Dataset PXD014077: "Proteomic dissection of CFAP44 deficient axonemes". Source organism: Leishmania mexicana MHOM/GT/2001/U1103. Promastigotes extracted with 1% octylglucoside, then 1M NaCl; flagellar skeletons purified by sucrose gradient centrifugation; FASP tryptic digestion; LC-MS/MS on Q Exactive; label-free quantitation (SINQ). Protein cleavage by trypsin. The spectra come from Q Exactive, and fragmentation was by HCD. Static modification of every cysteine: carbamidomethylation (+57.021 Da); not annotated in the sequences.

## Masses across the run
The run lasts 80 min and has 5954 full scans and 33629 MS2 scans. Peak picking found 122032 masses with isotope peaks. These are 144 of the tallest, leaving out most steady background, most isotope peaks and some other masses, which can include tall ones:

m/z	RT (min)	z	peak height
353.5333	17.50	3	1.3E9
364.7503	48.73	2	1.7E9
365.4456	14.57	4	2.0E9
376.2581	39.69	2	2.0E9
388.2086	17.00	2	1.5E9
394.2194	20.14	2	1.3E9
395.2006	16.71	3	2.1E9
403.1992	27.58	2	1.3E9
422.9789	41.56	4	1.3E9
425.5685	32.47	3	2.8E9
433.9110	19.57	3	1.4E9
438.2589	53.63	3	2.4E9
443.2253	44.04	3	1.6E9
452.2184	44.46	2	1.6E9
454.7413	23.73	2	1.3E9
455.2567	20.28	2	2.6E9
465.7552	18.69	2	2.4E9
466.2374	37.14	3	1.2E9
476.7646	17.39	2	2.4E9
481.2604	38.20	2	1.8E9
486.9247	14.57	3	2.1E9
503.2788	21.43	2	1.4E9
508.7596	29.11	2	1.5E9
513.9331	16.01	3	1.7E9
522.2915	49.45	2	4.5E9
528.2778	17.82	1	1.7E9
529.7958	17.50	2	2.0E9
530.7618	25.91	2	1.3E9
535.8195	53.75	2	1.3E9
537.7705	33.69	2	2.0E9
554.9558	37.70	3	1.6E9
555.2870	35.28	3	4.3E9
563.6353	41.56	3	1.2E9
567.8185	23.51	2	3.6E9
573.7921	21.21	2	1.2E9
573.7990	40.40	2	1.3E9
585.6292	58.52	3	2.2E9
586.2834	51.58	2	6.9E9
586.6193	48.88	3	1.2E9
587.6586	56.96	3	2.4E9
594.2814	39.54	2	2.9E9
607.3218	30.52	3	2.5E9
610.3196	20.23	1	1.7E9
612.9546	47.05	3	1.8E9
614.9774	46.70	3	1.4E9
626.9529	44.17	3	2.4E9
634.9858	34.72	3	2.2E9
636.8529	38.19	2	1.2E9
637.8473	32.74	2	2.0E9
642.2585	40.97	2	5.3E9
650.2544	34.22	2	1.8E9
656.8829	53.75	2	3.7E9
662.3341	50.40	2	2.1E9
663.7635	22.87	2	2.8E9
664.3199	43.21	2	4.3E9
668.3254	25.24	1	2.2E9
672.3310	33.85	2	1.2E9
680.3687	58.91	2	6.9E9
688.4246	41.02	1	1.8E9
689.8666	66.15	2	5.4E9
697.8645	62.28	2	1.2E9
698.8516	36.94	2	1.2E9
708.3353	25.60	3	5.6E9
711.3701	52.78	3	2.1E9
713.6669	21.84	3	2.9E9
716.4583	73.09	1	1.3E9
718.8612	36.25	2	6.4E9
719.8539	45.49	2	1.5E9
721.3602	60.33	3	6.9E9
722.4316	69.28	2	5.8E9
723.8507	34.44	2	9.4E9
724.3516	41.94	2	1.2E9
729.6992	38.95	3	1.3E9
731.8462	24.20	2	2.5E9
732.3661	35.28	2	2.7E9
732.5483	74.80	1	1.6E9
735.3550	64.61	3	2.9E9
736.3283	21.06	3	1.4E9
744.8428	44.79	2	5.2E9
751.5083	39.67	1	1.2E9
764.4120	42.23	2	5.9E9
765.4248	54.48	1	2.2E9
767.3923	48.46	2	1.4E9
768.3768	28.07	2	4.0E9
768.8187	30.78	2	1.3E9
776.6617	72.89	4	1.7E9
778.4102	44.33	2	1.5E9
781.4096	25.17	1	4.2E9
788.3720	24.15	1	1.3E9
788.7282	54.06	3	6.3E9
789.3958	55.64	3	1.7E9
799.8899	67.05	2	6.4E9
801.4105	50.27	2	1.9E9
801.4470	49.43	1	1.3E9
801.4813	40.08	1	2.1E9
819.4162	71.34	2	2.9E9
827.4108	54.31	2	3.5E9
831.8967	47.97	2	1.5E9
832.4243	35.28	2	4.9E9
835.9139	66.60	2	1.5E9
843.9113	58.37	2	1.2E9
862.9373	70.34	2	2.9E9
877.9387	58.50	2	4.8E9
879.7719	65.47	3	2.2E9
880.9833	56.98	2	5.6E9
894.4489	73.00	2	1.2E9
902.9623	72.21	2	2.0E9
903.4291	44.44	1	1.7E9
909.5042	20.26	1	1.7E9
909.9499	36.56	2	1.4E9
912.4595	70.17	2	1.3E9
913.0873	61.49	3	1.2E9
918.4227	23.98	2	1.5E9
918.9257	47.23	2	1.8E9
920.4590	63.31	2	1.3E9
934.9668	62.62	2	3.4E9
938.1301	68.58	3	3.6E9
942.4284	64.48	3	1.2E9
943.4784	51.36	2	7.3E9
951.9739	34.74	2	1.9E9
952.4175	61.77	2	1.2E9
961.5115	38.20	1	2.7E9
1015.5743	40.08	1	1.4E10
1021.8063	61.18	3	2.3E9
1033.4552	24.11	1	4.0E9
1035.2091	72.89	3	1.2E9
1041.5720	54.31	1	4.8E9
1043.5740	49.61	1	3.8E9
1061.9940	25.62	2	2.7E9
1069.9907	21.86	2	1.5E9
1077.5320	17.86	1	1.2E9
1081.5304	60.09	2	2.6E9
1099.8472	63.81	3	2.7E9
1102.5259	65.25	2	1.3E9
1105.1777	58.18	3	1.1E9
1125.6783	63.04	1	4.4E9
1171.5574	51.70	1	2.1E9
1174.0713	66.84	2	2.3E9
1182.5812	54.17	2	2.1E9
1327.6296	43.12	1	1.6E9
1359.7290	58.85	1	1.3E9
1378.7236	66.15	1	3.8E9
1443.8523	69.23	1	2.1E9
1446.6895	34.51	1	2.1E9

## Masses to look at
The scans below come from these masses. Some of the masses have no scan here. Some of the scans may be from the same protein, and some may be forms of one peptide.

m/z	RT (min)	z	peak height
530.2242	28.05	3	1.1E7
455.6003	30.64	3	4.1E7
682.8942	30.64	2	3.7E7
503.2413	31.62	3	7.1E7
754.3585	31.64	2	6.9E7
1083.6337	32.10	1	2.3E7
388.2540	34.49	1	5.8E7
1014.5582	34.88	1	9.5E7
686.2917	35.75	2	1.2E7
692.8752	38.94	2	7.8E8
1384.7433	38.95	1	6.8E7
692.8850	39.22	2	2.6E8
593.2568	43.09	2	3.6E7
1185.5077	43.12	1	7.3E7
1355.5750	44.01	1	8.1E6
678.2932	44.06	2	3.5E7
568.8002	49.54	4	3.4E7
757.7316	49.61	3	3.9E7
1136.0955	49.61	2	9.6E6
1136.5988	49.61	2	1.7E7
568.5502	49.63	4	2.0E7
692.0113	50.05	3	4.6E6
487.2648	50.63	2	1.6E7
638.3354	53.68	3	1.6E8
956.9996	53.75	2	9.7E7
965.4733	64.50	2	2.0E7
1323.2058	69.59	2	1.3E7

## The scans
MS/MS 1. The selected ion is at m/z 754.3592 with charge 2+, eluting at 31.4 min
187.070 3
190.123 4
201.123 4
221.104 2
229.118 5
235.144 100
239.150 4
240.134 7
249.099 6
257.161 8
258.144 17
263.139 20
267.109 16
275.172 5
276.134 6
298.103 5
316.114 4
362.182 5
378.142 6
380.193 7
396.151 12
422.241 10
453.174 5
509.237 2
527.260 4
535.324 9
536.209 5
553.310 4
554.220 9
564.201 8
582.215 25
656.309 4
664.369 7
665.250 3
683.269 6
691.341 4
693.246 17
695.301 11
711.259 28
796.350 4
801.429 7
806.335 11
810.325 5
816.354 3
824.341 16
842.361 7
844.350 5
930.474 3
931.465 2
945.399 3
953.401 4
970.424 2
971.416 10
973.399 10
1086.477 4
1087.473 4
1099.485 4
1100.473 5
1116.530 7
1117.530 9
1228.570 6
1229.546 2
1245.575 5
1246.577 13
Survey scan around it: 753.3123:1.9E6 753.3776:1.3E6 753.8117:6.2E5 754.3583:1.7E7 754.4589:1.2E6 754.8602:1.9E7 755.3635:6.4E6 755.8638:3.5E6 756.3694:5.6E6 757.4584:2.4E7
Leading candidate: YVEGEEHEIFQK (secure, 99%)
Interpreted peaks: a2+ at 235.144, b2+ at 263.139, y2-NH3+ at 258.144, internal-EEH at 396.151, b8+ at 973.399, y3+ at 422.241, y4+ at 535.324, y2-H2O+ at 257.161, y5+ at 664.369, internal-HEI at 380.193, y6+ at 801.429, y9+ at 1116.530, internal-EEH-H2O at 378.142, y2+ at 275.172, internal-GEEH at 453.174, internal-HEI-H2O at 362.182, y10+ at 1245.575, b7+ at 844.350, internal-EGE-H2O at 298.103, b9+ isotope at 1087.473, b9+ at 1086.477, internal-EGE at 316.114, internal-HEIF at 527.260, a7+ at 816.354, a8+ at 945.399, y7+ at 930.474, internal-EHEI at 509.237

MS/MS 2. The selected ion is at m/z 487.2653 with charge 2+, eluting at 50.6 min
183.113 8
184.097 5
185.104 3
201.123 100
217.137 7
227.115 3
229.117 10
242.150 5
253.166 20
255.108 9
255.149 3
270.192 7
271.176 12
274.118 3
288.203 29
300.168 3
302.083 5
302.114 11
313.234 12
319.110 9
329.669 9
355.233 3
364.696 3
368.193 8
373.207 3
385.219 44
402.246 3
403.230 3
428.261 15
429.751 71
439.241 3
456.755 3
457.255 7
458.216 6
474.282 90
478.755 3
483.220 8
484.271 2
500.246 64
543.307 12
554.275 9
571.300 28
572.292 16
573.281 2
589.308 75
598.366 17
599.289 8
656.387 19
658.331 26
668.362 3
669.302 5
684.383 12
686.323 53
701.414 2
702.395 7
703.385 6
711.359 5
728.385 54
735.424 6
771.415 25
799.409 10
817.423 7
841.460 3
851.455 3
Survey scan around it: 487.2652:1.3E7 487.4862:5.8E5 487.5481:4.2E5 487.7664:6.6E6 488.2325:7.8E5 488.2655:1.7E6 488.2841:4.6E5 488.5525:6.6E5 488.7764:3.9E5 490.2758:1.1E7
Leading candidate: DLRDWIR (secure, 99%)
Interpreted peaks: a2+ at 201.123, y3+ at 474.282, y4+ at 589.308, y6++ at 429.751, b4+ at 500.246, y5-NH3+ at 728.385, b5+ at 686.323, b3+ at 385.219, y2+ at 288.203, y4-H2O+ at 571.300, a5+ at 658.331, a6+ at 771.415, y2-NH3+ at 271.176, internal-DW at 302.114, b2+ at 229.117, b6+ at 799.409, b3-NH3+ at 368.193, b4-NH3+ at 483.220, y2-H2O+ at 270.192, y3-NH3+ at 457.255, internal-RDW at 458.216, b5-NH3+ at 669.302, y5-NH3++ at 364.696, y6-NH3+ at 841.460, internal-DW-CO at 274.118, precursor-NH3++ at 478.755, y5++ at 373.207, internal-WI at 300.168

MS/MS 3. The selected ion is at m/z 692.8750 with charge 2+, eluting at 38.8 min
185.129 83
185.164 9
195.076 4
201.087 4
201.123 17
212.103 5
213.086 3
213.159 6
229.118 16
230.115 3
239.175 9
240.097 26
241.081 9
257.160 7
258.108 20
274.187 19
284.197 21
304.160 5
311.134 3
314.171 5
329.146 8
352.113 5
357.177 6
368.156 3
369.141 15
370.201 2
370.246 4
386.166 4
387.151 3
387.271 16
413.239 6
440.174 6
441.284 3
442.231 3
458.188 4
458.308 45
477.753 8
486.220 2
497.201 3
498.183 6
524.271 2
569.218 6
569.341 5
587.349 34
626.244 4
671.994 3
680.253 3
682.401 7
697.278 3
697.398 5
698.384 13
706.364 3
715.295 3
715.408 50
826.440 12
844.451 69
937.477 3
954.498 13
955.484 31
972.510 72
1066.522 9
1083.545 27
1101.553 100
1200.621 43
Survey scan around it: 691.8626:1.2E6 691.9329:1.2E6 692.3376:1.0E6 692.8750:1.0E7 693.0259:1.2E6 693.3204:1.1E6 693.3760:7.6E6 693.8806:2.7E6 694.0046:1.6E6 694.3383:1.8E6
Leading candidate: ALVEQEQEALVR (secure, 99%)
Interpreted peaks: y9+ at 1101.553, b2+ at 185.129, y8+ at 972.510, y7+ at 844.451, y6+ at 715.408, y4+ at 458.308, y10+ at 1200.621, y5+ at 587.349, y8-NH3+ at 955.484, y9-H2O+ at 1083.545, internal-EQ-H2O at 240.097, b3+ at 284.197, internal-EQ at 258.108, y2+ at 274.187, internal-VE-CO at 201.123, internal-VE at 229.118, y3+ at 387.271, internal-EQE-H2O at 369.141, y6-NH3+ at 698.384, y8-H2O+ at 954.498, y7-H2O+ at 826.440, internal-LV-CO at 185.164, internal-QEA at 329.146, y8-H2O++ at 477.753, y2-NH3+ at 257.160, internal-VEQ at 357.177, internal-LV at 213.159, b4+ at 413.239, y6-H2O+ at 697.398, internal-EAL at 314.171, y5-H2O+ at 569.341, internal-QEQ at 386.166, internal-EA at 201.087, internal-EQEA at 458.188, y3-NH3+ at 370.246, internal-EQ-CO at 230.115, internal-QEA-H2O at 311.134, internal-EQE at 387.151, y4-NH3+ at 441.284, internal-QEAL at 442.231, internal-QEQ-H2O at 368.156, b5-NH3+ at 524.271, internal-VEQE at 486.220

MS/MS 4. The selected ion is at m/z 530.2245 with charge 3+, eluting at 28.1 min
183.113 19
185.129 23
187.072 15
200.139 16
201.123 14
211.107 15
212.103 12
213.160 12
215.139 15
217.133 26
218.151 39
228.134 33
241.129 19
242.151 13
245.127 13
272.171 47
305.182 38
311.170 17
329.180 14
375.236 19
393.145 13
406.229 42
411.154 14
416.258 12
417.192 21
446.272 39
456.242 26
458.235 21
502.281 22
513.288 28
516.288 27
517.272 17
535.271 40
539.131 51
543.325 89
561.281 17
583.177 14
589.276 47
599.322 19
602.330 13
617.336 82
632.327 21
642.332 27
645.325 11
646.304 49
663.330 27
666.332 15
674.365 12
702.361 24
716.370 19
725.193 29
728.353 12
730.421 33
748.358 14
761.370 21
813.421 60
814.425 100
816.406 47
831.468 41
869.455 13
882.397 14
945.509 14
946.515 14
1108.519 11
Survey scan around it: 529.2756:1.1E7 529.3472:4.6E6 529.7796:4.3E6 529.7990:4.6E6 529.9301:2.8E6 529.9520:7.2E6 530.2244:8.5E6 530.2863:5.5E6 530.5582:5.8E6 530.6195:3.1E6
Leading candidate: unknown

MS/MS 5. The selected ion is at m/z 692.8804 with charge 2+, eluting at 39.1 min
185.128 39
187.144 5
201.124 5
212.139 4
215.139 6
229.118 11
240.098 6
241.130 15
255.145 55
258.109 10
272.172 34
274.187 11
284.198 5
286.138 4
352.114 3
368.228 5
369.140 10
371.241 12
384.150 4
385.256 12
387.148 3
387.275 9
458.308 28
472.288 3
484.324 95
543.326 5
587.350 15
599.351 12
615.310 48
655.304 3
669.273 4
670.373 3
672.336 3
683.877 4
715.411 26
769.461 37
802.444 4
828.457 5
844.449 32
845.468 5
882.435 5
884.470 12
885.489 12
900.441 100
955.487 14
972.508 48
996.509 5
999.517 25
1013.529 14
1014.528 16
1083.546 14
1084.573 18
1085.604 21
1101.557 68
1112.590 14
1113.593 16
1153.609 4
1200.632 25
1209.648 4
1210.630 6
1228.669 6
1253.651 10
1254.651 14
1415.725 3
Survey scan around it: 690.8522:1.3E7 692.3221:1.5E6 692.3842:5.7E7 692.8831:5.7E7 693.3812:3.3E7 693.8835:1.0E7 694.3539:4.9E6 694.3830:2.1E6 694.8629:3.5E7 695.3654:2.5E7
The same precursor as scan 3 and at about the same time. Recurring here: that scan's y3+, y4+, y5+, y6+, y7+, y8+, y9+ and y10+.
Leading candidate: ALVEQEQEALVR (probable, 90%)
Interpreted peaks: y9+ at 1101.557, y8+ at 972.508, b2+ at 185.128, y7+ at 844.449, y4+ at 458.308, y6+ at 715.411, y10+ at 1200.632, y5+ at 587.350, y8-NH3+ at 955.487, y9-H2O+ at 1083.546, y2+ at 274.187, internal-EQE-H2O at 369.140, y3+ at 387.275, b11+ at 1210.630, b3+ at 284.198, precursor-H2O++ at 683.877, internal-EQE at 387.148
Probably co-isolated: ITREDGIDVLPR (2+), giving b2+ at 215.139, y2+ at 272.172, b3+ at 371.241, y3+ at 385.256, y4+ at 484.324, y5+ at 599.351, b5+ at 615.310, y7+ at 769.461, b8+ at 900.441, y9+ at 1013.529, b10+ at 1112.590, b11+ at 1209.648

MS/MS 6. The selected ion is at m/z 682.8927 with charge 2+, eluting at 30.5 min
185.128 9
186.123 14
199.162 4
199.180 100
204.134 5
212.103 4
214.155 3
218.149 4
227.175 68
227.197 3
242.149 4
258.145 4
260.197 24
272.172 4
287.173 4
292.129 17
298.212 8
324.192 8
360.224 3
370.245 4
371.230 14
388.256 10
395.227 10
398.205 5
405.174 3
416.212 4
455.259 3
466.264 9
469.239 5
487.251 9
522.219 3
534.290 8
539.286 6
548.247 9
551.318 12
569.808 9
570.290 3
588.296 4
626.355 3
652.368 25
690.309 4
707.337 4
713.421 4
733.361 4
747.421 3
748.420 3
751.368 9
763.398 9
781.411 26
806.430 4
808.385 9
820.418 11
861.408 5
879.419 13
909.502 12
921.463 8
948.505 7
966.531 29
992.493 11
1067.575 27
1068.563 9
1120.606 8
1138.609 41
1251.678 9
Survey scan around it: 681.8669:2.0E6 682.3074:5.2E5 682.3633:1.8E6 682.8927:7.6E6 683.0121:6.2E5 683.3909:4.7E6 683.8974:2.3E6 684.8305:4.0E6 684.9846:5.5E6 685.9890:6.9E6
Leading candidate: ILATGKETYQLK (secure, 99%)
Interpreted peaks: a2+ at 199.180, b2+ at 227.175, y10+ at 1138.609, y8+ at 966.531, y9+ at 1067.575, y6+ at 781.411, y5+ at 652.368, y2+ at 260.197, internal-YQ at 292.129, internal-GK at 186.123, y3-NH3+ at 371.230, y4+ at 551.318, y7+ at 909.502, y3+ at 388.256, internal-LA at 185.128, y10++ at 569.808, y6-H2O+ at 763.398, y11+ at 1251.678, b3+ at 298.212, y9++ at 534.290, y10-H2O+ at 1120.606, y8-H2O+ at 948.505, internal-KE at 258.145, internal-QL at 242.149, y3-H2O+ at 370.245, internal-TGKE at 416.212, b7+ at 713.421, internal-TGK at 287.173, y11++ at 626.355, internal-QL-CO at 214.155, y7++ at 455.259, internal-ETYQ at 522.219

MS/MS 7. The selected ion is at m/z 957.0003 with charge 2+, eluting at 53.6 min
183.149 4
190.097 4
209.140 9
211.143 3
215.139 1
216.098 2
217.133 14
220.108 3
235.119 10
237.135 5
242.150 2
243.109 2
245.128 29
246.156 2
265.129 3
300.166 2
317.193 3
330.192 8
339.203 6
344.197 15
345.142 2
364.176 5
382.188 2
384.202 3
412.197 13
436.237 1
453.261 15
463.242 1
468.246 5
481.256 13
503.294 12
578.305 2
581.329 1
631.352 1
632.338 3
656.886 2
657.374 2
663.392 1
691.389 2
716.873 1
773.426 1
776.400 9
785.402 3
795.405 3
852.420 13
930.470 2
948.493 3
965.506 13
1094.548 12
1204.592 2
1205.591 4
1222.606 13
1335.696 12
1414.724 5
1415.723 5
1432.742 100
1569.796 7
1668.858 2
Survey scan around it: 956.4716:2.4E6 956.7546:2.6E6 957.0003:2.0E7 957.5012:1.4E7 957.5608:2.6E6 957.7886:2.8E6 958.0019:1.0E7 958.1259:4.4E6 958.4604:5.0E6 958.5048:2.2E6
Leading candidate: PFVHPLQELGYESVAAR (secure, 99%)
Interpreted peaks: y13+ at 1432.742, b2+ at 245.128, a4+ at 453.261, b3+ at 344.197, a2+ at 217.133, y8+ at 852.420, y9+ at 965.506, y11+ at 1222.606, b4+ at 481.256, y10+ at 1094.548, y12+ at 1335.696, y5+ at 503.294, internal-HP at 235.119, y14-H2O++ at 776.400, internal-VH-CO at 209.140, y14+ at 1569.796, internal-PLQ at 339.203, internal-VH at 237.135, internal-PLQE at 468.246, y13-NH3+ at 1415.723, y13-H2O+ at 1414.724, internal-PL-CO at 183.149, y6+ at 632.338, y7+ at 795.405, b8+ at 948.493, y3+ at 317.193, internal-FVH at 384.202, y14++ at 785.402, internal-PL at 211.143, internal-LQ at 242.150, y3-NH3+ at 300.166, b5+ at 578.305, y15+ at 1668.858, y2+ at 246.156, y11-H2O+ at 1204.592, b6+ at 691.389, y13++ at 716.873, b4-H2O+ at 463.242, internal-PLQEL at 581.329

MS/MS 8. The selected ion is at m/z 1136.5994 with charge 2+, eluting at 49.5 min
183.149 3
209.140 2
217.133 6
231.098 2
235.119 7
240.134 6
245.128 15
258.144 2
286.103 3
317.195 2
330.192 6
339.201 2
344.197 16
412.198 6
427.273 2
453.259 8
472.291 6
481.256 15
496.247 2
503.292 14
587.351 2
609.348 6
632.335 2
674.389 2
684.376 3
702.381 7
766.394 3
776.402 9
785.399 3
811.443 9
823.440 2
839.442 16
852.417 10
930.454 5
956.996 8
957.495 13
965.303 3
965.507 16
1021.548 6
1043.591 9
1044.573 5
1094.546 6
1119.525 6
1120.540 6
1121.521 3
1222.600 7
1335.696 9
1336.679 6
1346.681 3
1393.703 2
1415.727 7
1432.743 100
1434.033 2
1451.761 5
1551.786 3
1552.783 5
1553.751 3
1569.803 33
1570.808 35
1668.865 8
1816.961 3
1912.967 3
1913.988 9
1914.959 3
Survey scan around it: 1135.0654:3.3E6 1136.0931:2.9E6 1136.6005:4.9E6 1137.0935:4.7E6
Leading candidate: TEKPFVHPLQELGYESVAAR as its M+1 isotope (secure, 99%)
Interpreted peaks: y13+ at 1432.743, y14+ isotope at 1570.808, y14+ at 1569.803, y9+ at 965.507, b7+ at 839.442, internal-PFV at 344.197, internal-PF at 245.128, internal-PFVH at 481.256, y5+ at 503.292, y17++ isotope at 957.495, y8+ at 852.417, y14-H2O++ at 776.402, y12+ at 1335.696, a7+ at 811.443, y15+ at 1668.865, y17++ at 956.996, internal-HP at 235.119, b6+ at 702.381, y11+ at 1222.600, y13-NH3+ at 1415.727, internal-KPFV at 472.291, y10+ at 1094.546, internal-PF-CO at 217.133, internal-EK-H2O at 240.134, y14-NH3+ at 1552.783, y17+ at 1912.967, y14++ at 785.399, y14-H2O+ at 1551.786, b6-H2O+ at 684.376, internal-PLQ at 339.201, a6+ at 674.389, y6+ at 632.335, b2+ at 231.098, y3+ at 317.195, internal-EK at 258.144

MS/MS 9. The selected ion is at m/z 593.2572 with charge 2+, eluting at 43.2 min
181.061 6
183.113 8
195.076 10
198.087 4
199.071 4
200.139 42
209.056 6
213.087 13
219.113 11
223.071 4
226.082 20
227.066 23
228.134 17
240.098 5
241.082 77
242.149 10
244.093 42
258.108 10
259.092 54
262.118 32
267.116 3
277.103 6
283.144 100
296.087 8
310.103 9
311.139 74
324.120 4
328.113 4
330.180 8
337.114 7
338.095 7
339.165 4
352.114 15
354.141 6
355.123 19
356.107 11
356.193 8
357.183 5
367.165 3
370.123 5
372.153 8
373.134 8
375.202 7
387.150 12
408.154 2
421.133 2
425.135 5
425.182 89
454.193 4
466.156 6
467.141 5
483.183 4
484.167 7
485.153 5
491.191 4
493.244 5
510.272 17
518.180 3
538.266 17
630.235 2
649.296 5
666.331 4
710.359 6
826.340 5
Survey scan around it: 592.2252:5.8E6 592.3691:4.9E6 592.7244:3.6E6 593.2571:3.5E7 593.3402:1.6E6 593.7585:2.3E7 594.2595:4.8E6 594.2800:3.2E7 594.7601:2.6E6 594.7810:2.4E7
Leading candidate: YFNIQDQEE (secure, 99%)
Interpreted peaks: a2+ at 283.144, b3+ at 425.182, b2+ at 311.139, y2-H2O+ at 259.092, internal-DQE-H2O at 355.123, b4+ at 538.266, a4+ at 510.272, y3-H2O+ at 387.150, internal-DQE at 373.134, internal-QDQ at 372.153, internal-NIQ at 356.193, internal-FNI at 375.202, y2+ at 277.103, b5-NH3+ at 649.296, b5+ at 666.331, y5-H2O+ at 630.235, b3-NH3+ at 408.154

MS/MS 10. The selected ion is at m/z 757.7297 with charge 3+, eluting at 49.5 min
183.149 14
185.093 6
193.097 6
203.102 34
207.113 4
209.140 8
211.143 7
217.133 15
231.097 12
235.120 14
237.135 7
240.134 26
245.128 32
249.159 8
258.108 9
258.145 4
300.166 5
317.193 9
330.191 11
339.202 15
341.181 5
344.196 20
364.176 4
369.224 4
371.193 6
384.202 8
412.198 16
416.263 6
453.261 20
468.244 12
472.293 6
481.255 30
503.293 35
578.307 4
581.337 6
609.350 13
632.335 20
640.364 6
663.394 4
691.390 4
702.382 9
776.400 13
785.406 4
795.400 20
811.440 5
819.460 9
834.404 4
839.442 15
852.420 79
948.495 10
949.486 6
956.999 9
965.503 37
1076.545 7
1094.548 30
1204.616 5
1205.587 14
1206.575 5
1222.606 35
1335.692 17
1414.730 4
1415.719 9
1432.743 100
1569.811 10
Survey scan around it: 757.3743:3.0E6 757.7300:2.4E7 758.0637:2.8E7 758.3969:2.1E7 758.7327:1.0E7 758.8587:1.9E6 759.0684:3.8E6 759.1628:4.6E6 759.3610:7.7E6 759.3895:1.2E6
Compared with scan 7, this peptide measures about 358.18 Da heavier. The peaks in common include scan 7's y8+, y9+, y10+, y11+, y12+, y13+, y14+ and y14++. Moved by the same mass: that scan's b3+ to 702.382 (b6+ here), b4+ to 839.442 (b7+ here).
Leading candidate: TEKPFVHPLQELGYESVAAR (secure, 99%)
Interpreted peaks: y13+ at 1432.743, y8+ at 852.420, y9+ at 965.503, y5+ at 503.293, y11+ at 1222.606, a2+ at 203.102, internal-PF at 245.128, y10+ at 1094.548, internal-PFVH at 481.255, internal-EK-H2O at 240.134, y6+ at 632.335, y7+ at 795.400, internal-PFV at 344.196, y12+ at 1335.692, internal-PF-CO at 217.133, internal-PLQ at 339.202, b7+ at 839.442, internal-PL-CO at 183.149, internal-HP at 235.120, y11-NH3+ at 1205.587, y14-H2O++ at 776.400, b2+ at 231.097, internal-PLQE at 468.244, y14+ at 1569.811, internal-QE at 258.108, b6+ at 702.382, y13-NH3+ at 1415.719, y17++ at 956.999, y3+ at 317.193, internal-FVH at 384.202, internal-VH-CO at 209.140, internal-PL at 211.143, internal-VH at 237.135, y10-H2O+ at 1076.545, y4+ at 416.263, internal-KPFV at 472.293, internal-LQE at 371.193, y3-NH3+ at 300.166, a7+ at 811.440, b3-H2O+ at 341.181, y14++ at 785.406, y13-H2O+ at 1414.730, internal-PFVHP at 578.307, internal-PFVHPL at 691.390, internal-EK at 258.145, y8-H2O+ at 834.404

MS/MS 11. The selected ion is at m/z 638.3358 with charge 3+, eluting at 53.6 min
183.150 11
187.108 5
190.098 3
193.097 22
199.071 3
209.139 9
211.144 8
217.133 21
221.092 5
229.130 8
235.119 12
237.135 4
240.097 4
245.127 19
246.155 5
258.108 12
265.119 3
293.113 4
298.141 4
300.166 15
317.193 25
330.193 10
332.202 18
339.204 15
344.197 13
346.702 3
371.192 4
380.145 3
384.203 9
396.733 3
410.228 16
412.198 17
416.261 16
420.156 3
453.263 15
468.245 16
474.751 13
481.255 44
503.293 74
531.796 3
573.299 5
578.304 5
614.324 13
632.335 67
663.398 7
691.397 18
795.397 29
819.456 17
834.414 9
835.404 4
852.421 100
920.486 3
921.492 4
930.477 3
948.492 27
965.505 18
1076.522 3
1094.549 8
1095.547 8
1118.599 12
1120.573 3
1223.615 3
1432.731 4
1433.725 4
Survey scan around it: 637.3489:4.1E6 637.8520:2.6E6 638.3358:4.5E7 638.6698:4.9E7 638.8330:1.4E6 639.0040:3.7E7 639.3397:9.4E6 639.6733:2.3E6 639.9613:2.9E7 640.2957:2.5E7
The same neutral mass as scan 7, at another charge and at about the same time. Recurring here: that scan's y3+, y5+, y6+, y7+, y8+, y9+, y10+ and y13+.
Leading candidate: PFVHPLQELGYESVAAR (secure, 99%)
Interpreted peaks: y8+ at 852.421, y5+ at 503.293, y6+ at 632.335, b4+ at 481.255, y7+ at 795.397, b8+ at 948.492, y3+ at 317.193, internal-GY-CO at 193.097, a2+ at 217.133, b2+ at 245.127, b6+ at 691.397, y9+ at 965.505, b7+ at 819.456, internal-PLQE at 468.245, y4+ at 416.261, b7++ at 410.228, a4+ at 453.263, y3-NH3+ at 300.166, internal-PLQ at 339.204, b8++ at 474.751, b3+ at 344.197, y6-H2O+ at 614.324, internal-HP at 235.119, internal-QE at 258.108, b10+ at 1118.599, internal-PL-CO at 183.150, b15++ at 834.414, internal-FVH at 384.203, internal-VH-CO at 209.139, y2-NH3+ at 229.130, y10+ isotope at 1095.547, internal-PL at 211.144, y10+ at 1094.549, a6+ at 663.398, y2+ at 246.155, internal-GY at 221.092, b5+ at 578.304, internal-SV at 187.108, internal-QE-H2O at 240.097, internal-VH at 237.135, y13+ isotope at 1433.725, internal-YE at 293.113, y13+ at 1432.731, internal-LQE at 371.192, internal-YE-CO at 265.119, b8-H2O+ at 930.477, internal-YES at 380.145

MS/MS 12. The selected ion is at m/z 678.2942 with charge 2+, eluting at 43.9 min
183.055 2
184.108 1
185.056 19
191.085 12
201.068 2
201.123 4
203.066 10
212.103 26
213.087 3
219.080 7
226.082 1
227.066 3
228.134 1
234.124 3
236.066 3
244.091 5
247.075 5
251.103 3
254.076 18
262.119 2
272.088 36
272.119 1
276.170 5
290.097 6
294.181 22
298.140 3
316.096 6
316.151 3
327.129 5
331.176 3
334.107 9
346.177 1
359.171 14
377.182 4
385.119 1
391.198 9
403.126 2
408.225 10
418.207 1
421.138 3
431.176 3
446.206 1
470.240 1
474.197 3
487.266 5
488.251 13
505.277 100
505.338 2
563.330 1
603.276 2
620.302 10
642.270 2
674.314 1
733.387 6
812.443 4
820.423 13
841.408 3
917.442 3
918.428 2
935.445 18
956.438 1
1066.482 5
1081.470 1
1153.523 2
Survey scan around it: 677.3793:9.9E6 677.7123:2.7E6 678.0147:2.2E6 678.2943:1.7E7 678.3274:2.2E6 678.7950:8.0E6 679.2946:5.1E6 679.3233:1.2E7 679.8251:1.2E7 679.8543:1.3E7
Leading candidate: DSSMDSLDPNFK (secure, 99%)
Interpreted peaks: y4+ at 505.277, b3-H2O+ at 272.088, internal-PN at 212.103, y2+ at 294.181, b2-H2O+ at 185.056, y8+ at 935.445, internal-PNF at 359.171, y4-NH3+ at 488.251, y7+ at 820.423, internal-SM-CO at 191.085, y3+ at 408.225, b2+ at 203.066, y5+ at 620.302, y3-NH3+ at 391.198, internal-SMD at 334.107, internal-SM at 219.080, b3+ at 290.097, internal-SMD-H2O at 316.096, y6+ at 733.387, y4-H2O+ at 487.266, y2-H2O+ at 276.170, internal-MD at 247.075, y9+ at 1066.482, internal-DPN at 327.129, internal-SL at 201.123, internal-DSL-H2O at 298.140, internal-DSLD at 431.176, internal-DSL at 316.151, internal-DPNF at 474.197, internal-DP at 213.087, y8-H2O+ at 917.442, internal-NF-CO at 234.124, b4+ at 421.138, b4-H2O+ at 403.126, internal-SM-H2O at 201.068, y5-NH3+ at 603.276, y10+ at 1153.523, internal-NF at 262.119, internal-PN-CO at 184.108

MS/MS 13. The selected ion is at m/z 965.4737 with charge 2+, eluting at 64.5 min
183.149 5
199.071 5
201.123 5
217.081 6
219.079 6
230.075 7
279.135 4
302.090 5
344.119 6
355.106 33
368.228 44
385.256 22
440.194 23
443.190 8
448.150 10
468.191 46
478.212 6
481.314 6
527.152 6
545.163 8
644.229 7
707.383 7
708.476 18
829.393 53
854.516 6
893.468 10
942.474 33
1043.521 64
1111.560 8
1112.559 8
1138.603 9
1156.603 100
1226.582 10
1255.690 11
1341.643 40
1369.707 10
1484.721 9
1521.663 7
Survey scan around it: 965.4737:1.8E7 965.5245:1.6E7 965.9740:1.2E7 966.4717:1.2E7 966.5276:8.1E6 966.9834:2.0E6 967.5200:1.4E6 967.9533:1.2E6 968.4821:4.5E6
Leading candidate: LSMNDNVLTISTTMAYR (secure, 99%)
Interpreted peaks: y10+ at 1156.603, y9+ at 1043.521, y7+ at 829.393, y8+ at 942.474, y11+ at 1255.690, y12+ at 1369.707, internal-SMND at 448.150, y13+ at 1484.721, y10-H2O+ at 1138.603, internal-NDNV at 443.190, internal-ND at 230.075, internal-SM at 219.079, internal-NDN at 344.119, b2+ at 201.123

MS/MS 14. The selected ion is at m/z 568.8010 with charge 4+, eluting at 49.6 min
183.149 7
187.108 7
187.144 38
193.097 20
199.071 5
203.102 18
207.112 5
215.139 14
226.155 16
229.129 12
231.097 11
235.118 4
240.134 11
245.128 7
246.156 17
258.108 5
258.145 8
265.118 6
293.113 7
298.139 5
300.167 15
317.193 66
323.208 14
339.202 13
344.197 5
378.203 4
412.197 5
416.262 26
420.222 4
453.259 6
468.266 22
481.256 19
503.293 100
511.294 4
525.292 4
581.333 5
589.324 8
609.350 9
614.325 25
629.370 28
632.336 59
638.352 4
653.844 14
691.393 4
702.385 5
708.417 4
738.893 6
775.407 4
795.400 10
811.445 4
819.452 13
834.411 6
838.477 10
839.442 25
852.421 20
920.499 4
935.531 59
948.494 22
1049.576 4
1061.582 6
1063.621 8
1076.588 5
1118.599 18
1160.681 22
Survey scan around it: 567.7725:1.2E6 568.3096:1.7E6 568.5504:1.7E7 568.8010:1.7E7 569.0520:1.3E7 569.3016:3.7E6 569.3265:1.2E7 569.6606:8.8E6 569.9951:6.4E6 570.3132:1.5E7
Leading candidate: TEKPFVHPLQELGYESVAAR as its M+1 isotope (secure, 99%)
Interpreted peaks: y5+ at 503.293, y3+ at 317.193, y6+ at 632.336, y4+ at 416.262, b7+ at 839.442, y6-H2O+ at 614.325, y8+ at 852.421, internal-PFVH at 481.256, a2+ at 203.102, y2+ at 246.156, internal-KP at 226.155, y3-NH3+ at 300.167, b11++ at 653.844, internal-PLQ at 339.202, y2-NH3+ at 229.129, b2+ at 231.097, internal-EK-H2O at 240.134, y7+ at 795.400, internal-EK at 258.145, b10++ at 589.324, internal-SV at 187.108, internal-YE at 293.113, internal-PF at 245.128, y8-H2O+ at 834.411, internal-YE-CO at 265.118, b13++ at 738.893, internal-QE at 258.108, internal-PLQEL at 581.333, internal-PFV at 344.197, b6+ at 702.385, internal-PFVHPL at 691.393, b9++ at 525.292, internal-PLQELG at 638.352, internal-HP at 235.118, b7++ at 420.222, b9+ at 1049.576, a7+ at 811.445

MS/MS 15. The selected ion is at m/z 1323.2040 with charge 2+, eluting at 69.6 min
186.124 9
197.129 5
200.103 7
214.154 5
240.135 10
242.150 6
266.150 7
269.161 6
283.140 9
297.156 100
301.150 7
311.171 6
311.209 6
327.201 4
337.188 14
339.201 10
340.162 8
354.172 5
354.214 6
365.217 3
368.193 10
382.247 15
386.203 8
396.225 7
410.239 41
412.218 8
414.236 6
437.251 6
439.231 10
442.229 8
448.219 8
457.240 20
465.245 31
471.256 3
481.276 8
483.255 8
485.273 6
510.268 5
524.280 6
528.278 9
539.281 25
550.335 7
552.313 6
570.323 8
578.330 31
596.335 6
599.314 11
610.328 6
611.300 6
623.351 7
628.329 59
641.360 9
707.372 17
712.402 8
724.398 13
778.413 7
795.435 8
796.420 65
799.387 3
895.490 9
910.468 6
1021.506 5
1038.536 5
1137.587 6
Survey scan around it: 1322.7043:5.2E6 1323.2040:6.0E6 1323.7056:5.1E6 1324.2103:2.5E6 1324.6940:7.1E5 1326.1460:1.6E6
Leading candidate: GVSAAAIAAPAAVSLNAADGAVPAPAQIEA as its M+1 isotope (probable, 85%)
Interpreted peaks: b4-H2O+ at 297.156, y8+ at 796.420, y6+ at 628.329, internal-PAQI at 410.239, internal-PAPAQ at 465.245, internal-PAPAQI at 578.330, internal-PAQIE at 539.281, b6+ at 457.240, internal-PAPA at 337.188, internal-PAAV at 339.201, internal-AAP at 240.135, b5-H2O+ at 368.193, b6-H2O+ at 439.231, b8+ at 641.360, y9+ at 895.490, b5+ at 386.203, y4-H2O+ at 442.229, b9+ at 712.402, b7+ at 570.323, internal-SAAA at 301.150, b8-H2O+ at 623.351, y8-H2O+ at 778.413, internal-PAP at 266.150, internal-AQ at 200.103, y6-NH3+ at 611.300, b7-H2O+ at 552.313, internal-VSLN at 414.236, internal-QI at 242.150, internal-AAPA at 311.171, internal-VP at 197.129, internal-QI-CO at 214.154, internal-AAAI at 327.201, internal-VPAP at 365.217

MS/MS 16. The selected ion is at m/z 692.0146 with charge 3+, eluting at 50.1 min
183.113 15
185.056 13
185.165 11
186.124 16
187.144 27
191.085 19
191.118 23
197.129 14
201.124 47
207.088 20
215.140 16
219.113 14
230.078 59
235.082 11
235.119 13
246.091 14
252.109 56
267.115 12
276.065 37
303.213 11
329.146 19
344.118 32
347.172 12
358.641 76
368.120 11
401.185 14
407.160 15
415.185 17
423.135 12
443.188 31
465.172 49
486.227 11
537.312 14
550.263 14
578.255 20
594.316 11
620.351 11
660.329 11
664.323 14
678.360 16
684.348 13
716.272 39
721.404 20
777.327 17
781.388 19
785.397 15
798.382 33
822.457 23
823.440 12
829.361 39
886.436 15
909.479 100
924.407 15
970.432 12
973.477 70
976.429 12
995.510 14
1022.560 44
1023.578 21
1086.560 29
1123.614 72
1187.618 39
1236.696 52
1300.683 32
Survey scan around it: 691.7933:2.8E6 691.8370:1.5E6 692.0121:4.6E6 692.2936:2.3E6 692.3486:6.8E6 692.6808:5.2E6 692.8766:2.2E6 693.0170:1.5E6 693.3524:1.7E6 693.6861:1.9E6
Relative to scan 13, the neutral mass is about 144.09 Da heavier. Shared peaks include that scan's b2+. Shifted by that mass: that scan's y7+ to 973.477 (y8+ here), y8+ to 1086.560 (y9+ here), y9+ to 1187.618 (y10+ here), y10+ to 1300.683 (y11+ here).
Leading candidate: LSMNDNVLTISTTM[Oxidation]AYRK (secure, 99%)
Interpreted peaks: y8-CH4SO+ at 909.479, y10-CH4SO+ at 1123.614, y8+ at 973.477, y11-CH4SO+ at 1236.696, b2+ at 201.124, y9-CH4SO+ at 1022.560, y10+ at 1187.618, y11+ at 1300.683, y9+ at 1086.560, y7+ at 886.436, y6+ at 785.397, b2-H2O+ at 183.113, y4+ at 537.312, y5+ at 684.348, y2+ at 303.213, y5-CH4SO+ at 620.351, y10++ at 594.316

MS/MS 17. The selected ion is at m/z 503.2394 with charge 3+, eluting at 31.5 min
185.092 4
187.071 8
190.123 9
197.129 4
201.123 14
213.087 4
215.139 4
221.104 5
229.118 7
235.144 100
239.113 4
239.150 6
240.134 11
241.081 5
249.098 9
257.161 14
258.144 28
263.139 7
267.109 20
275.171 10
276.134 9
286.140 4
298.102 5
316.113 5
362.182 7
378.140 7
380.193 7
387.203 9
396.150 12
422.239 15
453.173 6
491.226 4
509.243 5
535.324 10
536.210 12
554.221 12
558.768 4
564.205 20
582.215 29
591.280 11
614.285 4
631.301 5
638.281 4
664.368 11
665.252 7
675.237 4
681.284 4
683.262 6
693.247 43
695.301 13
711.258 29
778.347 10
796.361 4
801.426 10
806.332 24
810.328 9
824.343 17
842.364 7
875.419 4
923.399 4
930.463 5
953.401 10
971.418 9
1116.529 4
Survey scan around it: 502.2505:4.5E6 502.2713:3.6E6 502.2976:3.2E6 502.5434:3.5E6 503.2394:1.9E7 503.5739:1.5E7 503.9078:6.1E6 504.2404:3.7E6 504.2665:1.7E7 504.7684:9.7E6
The same neutral mass as scan 1, at another charge and at about the same time. The peaks in common include that scan's b2+, y2+, y3+, y4+, y5+, y6+, y7+ and y9+.
Leading candidate: YVEGEEHEIFQK (secure, 99%)
Interpreted peaks: a2+ at 235.144, y2-NH3+ at 258.144, y3+ at 422.239, y2-H2O+ at 257.161, internal-EEH at 396.150, y5+ at 664.368, y6+ at 801.426, y4+ at 535.324, y2+ at 275.171, internal-EEH-H2O at 378.140, internal-HEI at 380.193, b2+ at 263.139, internal-HEI-H2O at 362.182, internal-GEEH at 453.173, internal-EGE at 316.113, internal-EGE-H2O at 298.102, y7+ at 930.463, y9+ at 1116.529, y10-H2O++ at 614.285, internal-VEG at 286.140, y9++ at 558.768

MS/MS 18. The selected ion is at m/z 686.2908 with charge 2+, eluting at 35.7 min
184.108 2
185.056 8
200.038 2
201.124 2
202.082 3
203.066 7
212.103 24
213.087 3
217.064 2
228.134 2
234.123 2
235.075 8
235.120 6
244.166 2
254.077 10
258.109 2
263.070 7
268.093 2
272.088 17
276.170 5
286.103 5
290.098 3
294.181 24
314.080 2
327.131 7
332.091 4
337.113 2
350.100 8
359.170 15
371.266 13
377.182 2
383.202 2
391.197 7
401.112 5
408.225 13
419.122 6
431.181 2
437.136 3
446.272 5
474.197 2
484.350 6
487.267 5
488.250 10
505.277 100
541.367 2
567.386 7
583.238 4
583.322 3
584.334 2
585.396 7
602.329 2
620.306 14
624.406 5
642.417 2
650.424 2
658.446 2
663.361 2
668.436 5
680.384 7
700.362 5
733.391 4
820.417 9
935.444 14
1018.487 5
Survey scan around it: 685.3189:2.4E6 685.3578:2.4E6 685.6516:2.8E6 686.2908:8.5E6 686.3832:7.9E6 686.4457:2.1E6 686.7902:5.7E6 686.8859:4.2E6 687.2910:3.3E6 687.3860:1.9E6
Against scan 12, the neutral mass is about 15.99 Da heavier. Recurring here: that scan's b3+, y2+, y3+, y4+, y5+, y6+, y7+ and y8+. Moved by the same mass: that scan's b4+ to 437.136.
Leading candidate: DSSM[Oxidation]DSLDPNFK (secure, 99%)
Interpreted peaks: y4+ at 505.277, internal-PN at 212.103, y2+ at 294.181, b3-H2O+ at 272.088, internal-PNF at 359.170, y8+ at 935.444, y5+ at 620.306, y3+ at 408.225, y4-NH3+ at 488.250, y7+ at 820.417, b2-H2O+ at 185.056, internal-SM[Oxidation]D at 350.100, internal-SM[Oxidation] at 235.075, internal-M[Oxidation]D at 263.070, y3-NH3+ at 391.197, internal-DPN at 327.131, b2+ at 203.066, b4-H2O+ at 419.122, y2-H2O+ at 276.170, y4-H2O+ at 487.267, y9-CH4SO+ at 1018.487, y6+ at 733.391, internal-SM[Oxidation]D-H2O at 332.091, b3+ at 290.098, b4+ at 437.136, internal-DP at 213.087, internal-DSLD at 431.181, internal-SM[Oxidation]-H2O at 217.064, internal-SL at 201.124, internal-DPNF at 474.197, internal-PN-CO at 184.108

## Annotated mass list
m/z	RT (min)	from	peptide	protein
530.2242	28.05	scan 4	no label	-
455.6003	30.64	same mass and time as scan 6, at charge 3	ILATGKETYQLK	Large ribosomal subunit protein eL22 (E9ATA6)
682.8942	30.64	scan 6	ILATGKETYQLK	Large ribosomal subunit protein eL22 (E9ATA6)
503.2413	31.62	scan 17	YVEGEEHEIFQK	Paraflagellar rod component (E9AMY4)
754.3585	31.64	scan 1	YVEGEEHEIFQK	Paraflagellar rod component (E9AMY4)
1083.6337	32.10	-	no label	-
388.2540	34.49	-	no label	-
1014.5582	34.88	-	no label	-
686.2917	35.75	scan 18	DSSM[Oxidation]DSLDPNFK	Paraflagellar rod component (E9AMY4)
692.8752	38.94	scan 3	ALVEQEQEALVR	Paraflagellar rod component (E9AMY4)
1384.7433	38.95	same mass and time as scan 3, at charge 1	ALVEQEQEALVR	Paraflagellar rod component (E9AMY4)
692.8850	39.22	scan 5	ALVEQEQEALVR	Paraflagellar rod component (E9AMY4)
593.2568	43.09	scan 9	YFNIQDQEE	Large ribosomal subunit protein eL22 (E9ATA6)
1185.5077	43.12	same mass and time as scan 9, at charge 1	YFNIQDQEE	Large ribosomal subunit protein eL22 (E9ATA6)
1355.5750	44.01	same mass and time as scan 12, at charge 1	DSSMDSLDPNFK	Paraflagellar rod component (E9AMY4)
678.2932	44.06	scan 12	DSSMDSLDPNFK	Paraflagellar rod component (E9AMY4)
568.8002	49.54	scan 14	TEKPFVHPLQELGYESVAAR as its M+1 isotope	Paraflagellar rod component (E9AMY4)
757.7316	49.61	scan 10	TEKPFVHPLQELGYESVAAR	Paraflagellar rod component (E9AMY4)
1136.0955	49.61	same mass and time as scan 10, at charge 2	TEKPFVHPLQELGYESVAAR	Paraflagellar rod component (E9AMY4)
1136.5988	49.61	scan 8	TEKPFVHPLQELGYESVAAR as its M+1 isotope	Paraflagellar rod component (E9AMY4)
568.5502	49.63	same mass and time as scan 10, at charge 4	TEKPFVHPLQELGYESVAAR	Paraflagellar rod component (E9AMY4)
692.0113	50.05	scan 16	LSMNDNVLTISTTM[Oxidation]AYRK	Large ribosomal subunit protein eL22 (E9ATA6)
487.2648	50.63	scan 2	DLRDWIR	Large ribosomal subunit protein eL22 (E9ATA6)
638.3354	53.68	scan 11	PFVHPLQELGYESVAAR	Paraflagellar rod component (E9AMY4)
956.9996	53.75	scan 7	PFVHPLQELGYESVAAR	Paraflagellar rod component (E9AMY4)
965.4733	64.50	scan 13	LSMNDNVLTISTTMAYR	Large ribosomal subunit protein eL22 (E9ATA6)
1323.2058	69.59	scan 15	GVSAAAIAAPAAVSLNAADGAVPAPAQIEA as its M+1 isotope	Paraflagellar rod component (E9AMY4)

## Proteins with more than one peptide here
- Scans 1, 3, 5, 7, 8, 10, 11, 12, 14, 15, 17 and 18: 6 peptides of Paraflagellar rod component (LMXM_09_1320, E9AMY4). These scans cover residues 456-467, 515-534, 544-555 and 564-605 of its 605 residues.
- Scans 2, 6, 9, 13 and 16: 5 peptides of Large ribosomal subunit protein eL22 (LMXM_36_3270, E9ATA6). These scans cover residues 70-87 and 102-129 of its 129 residues.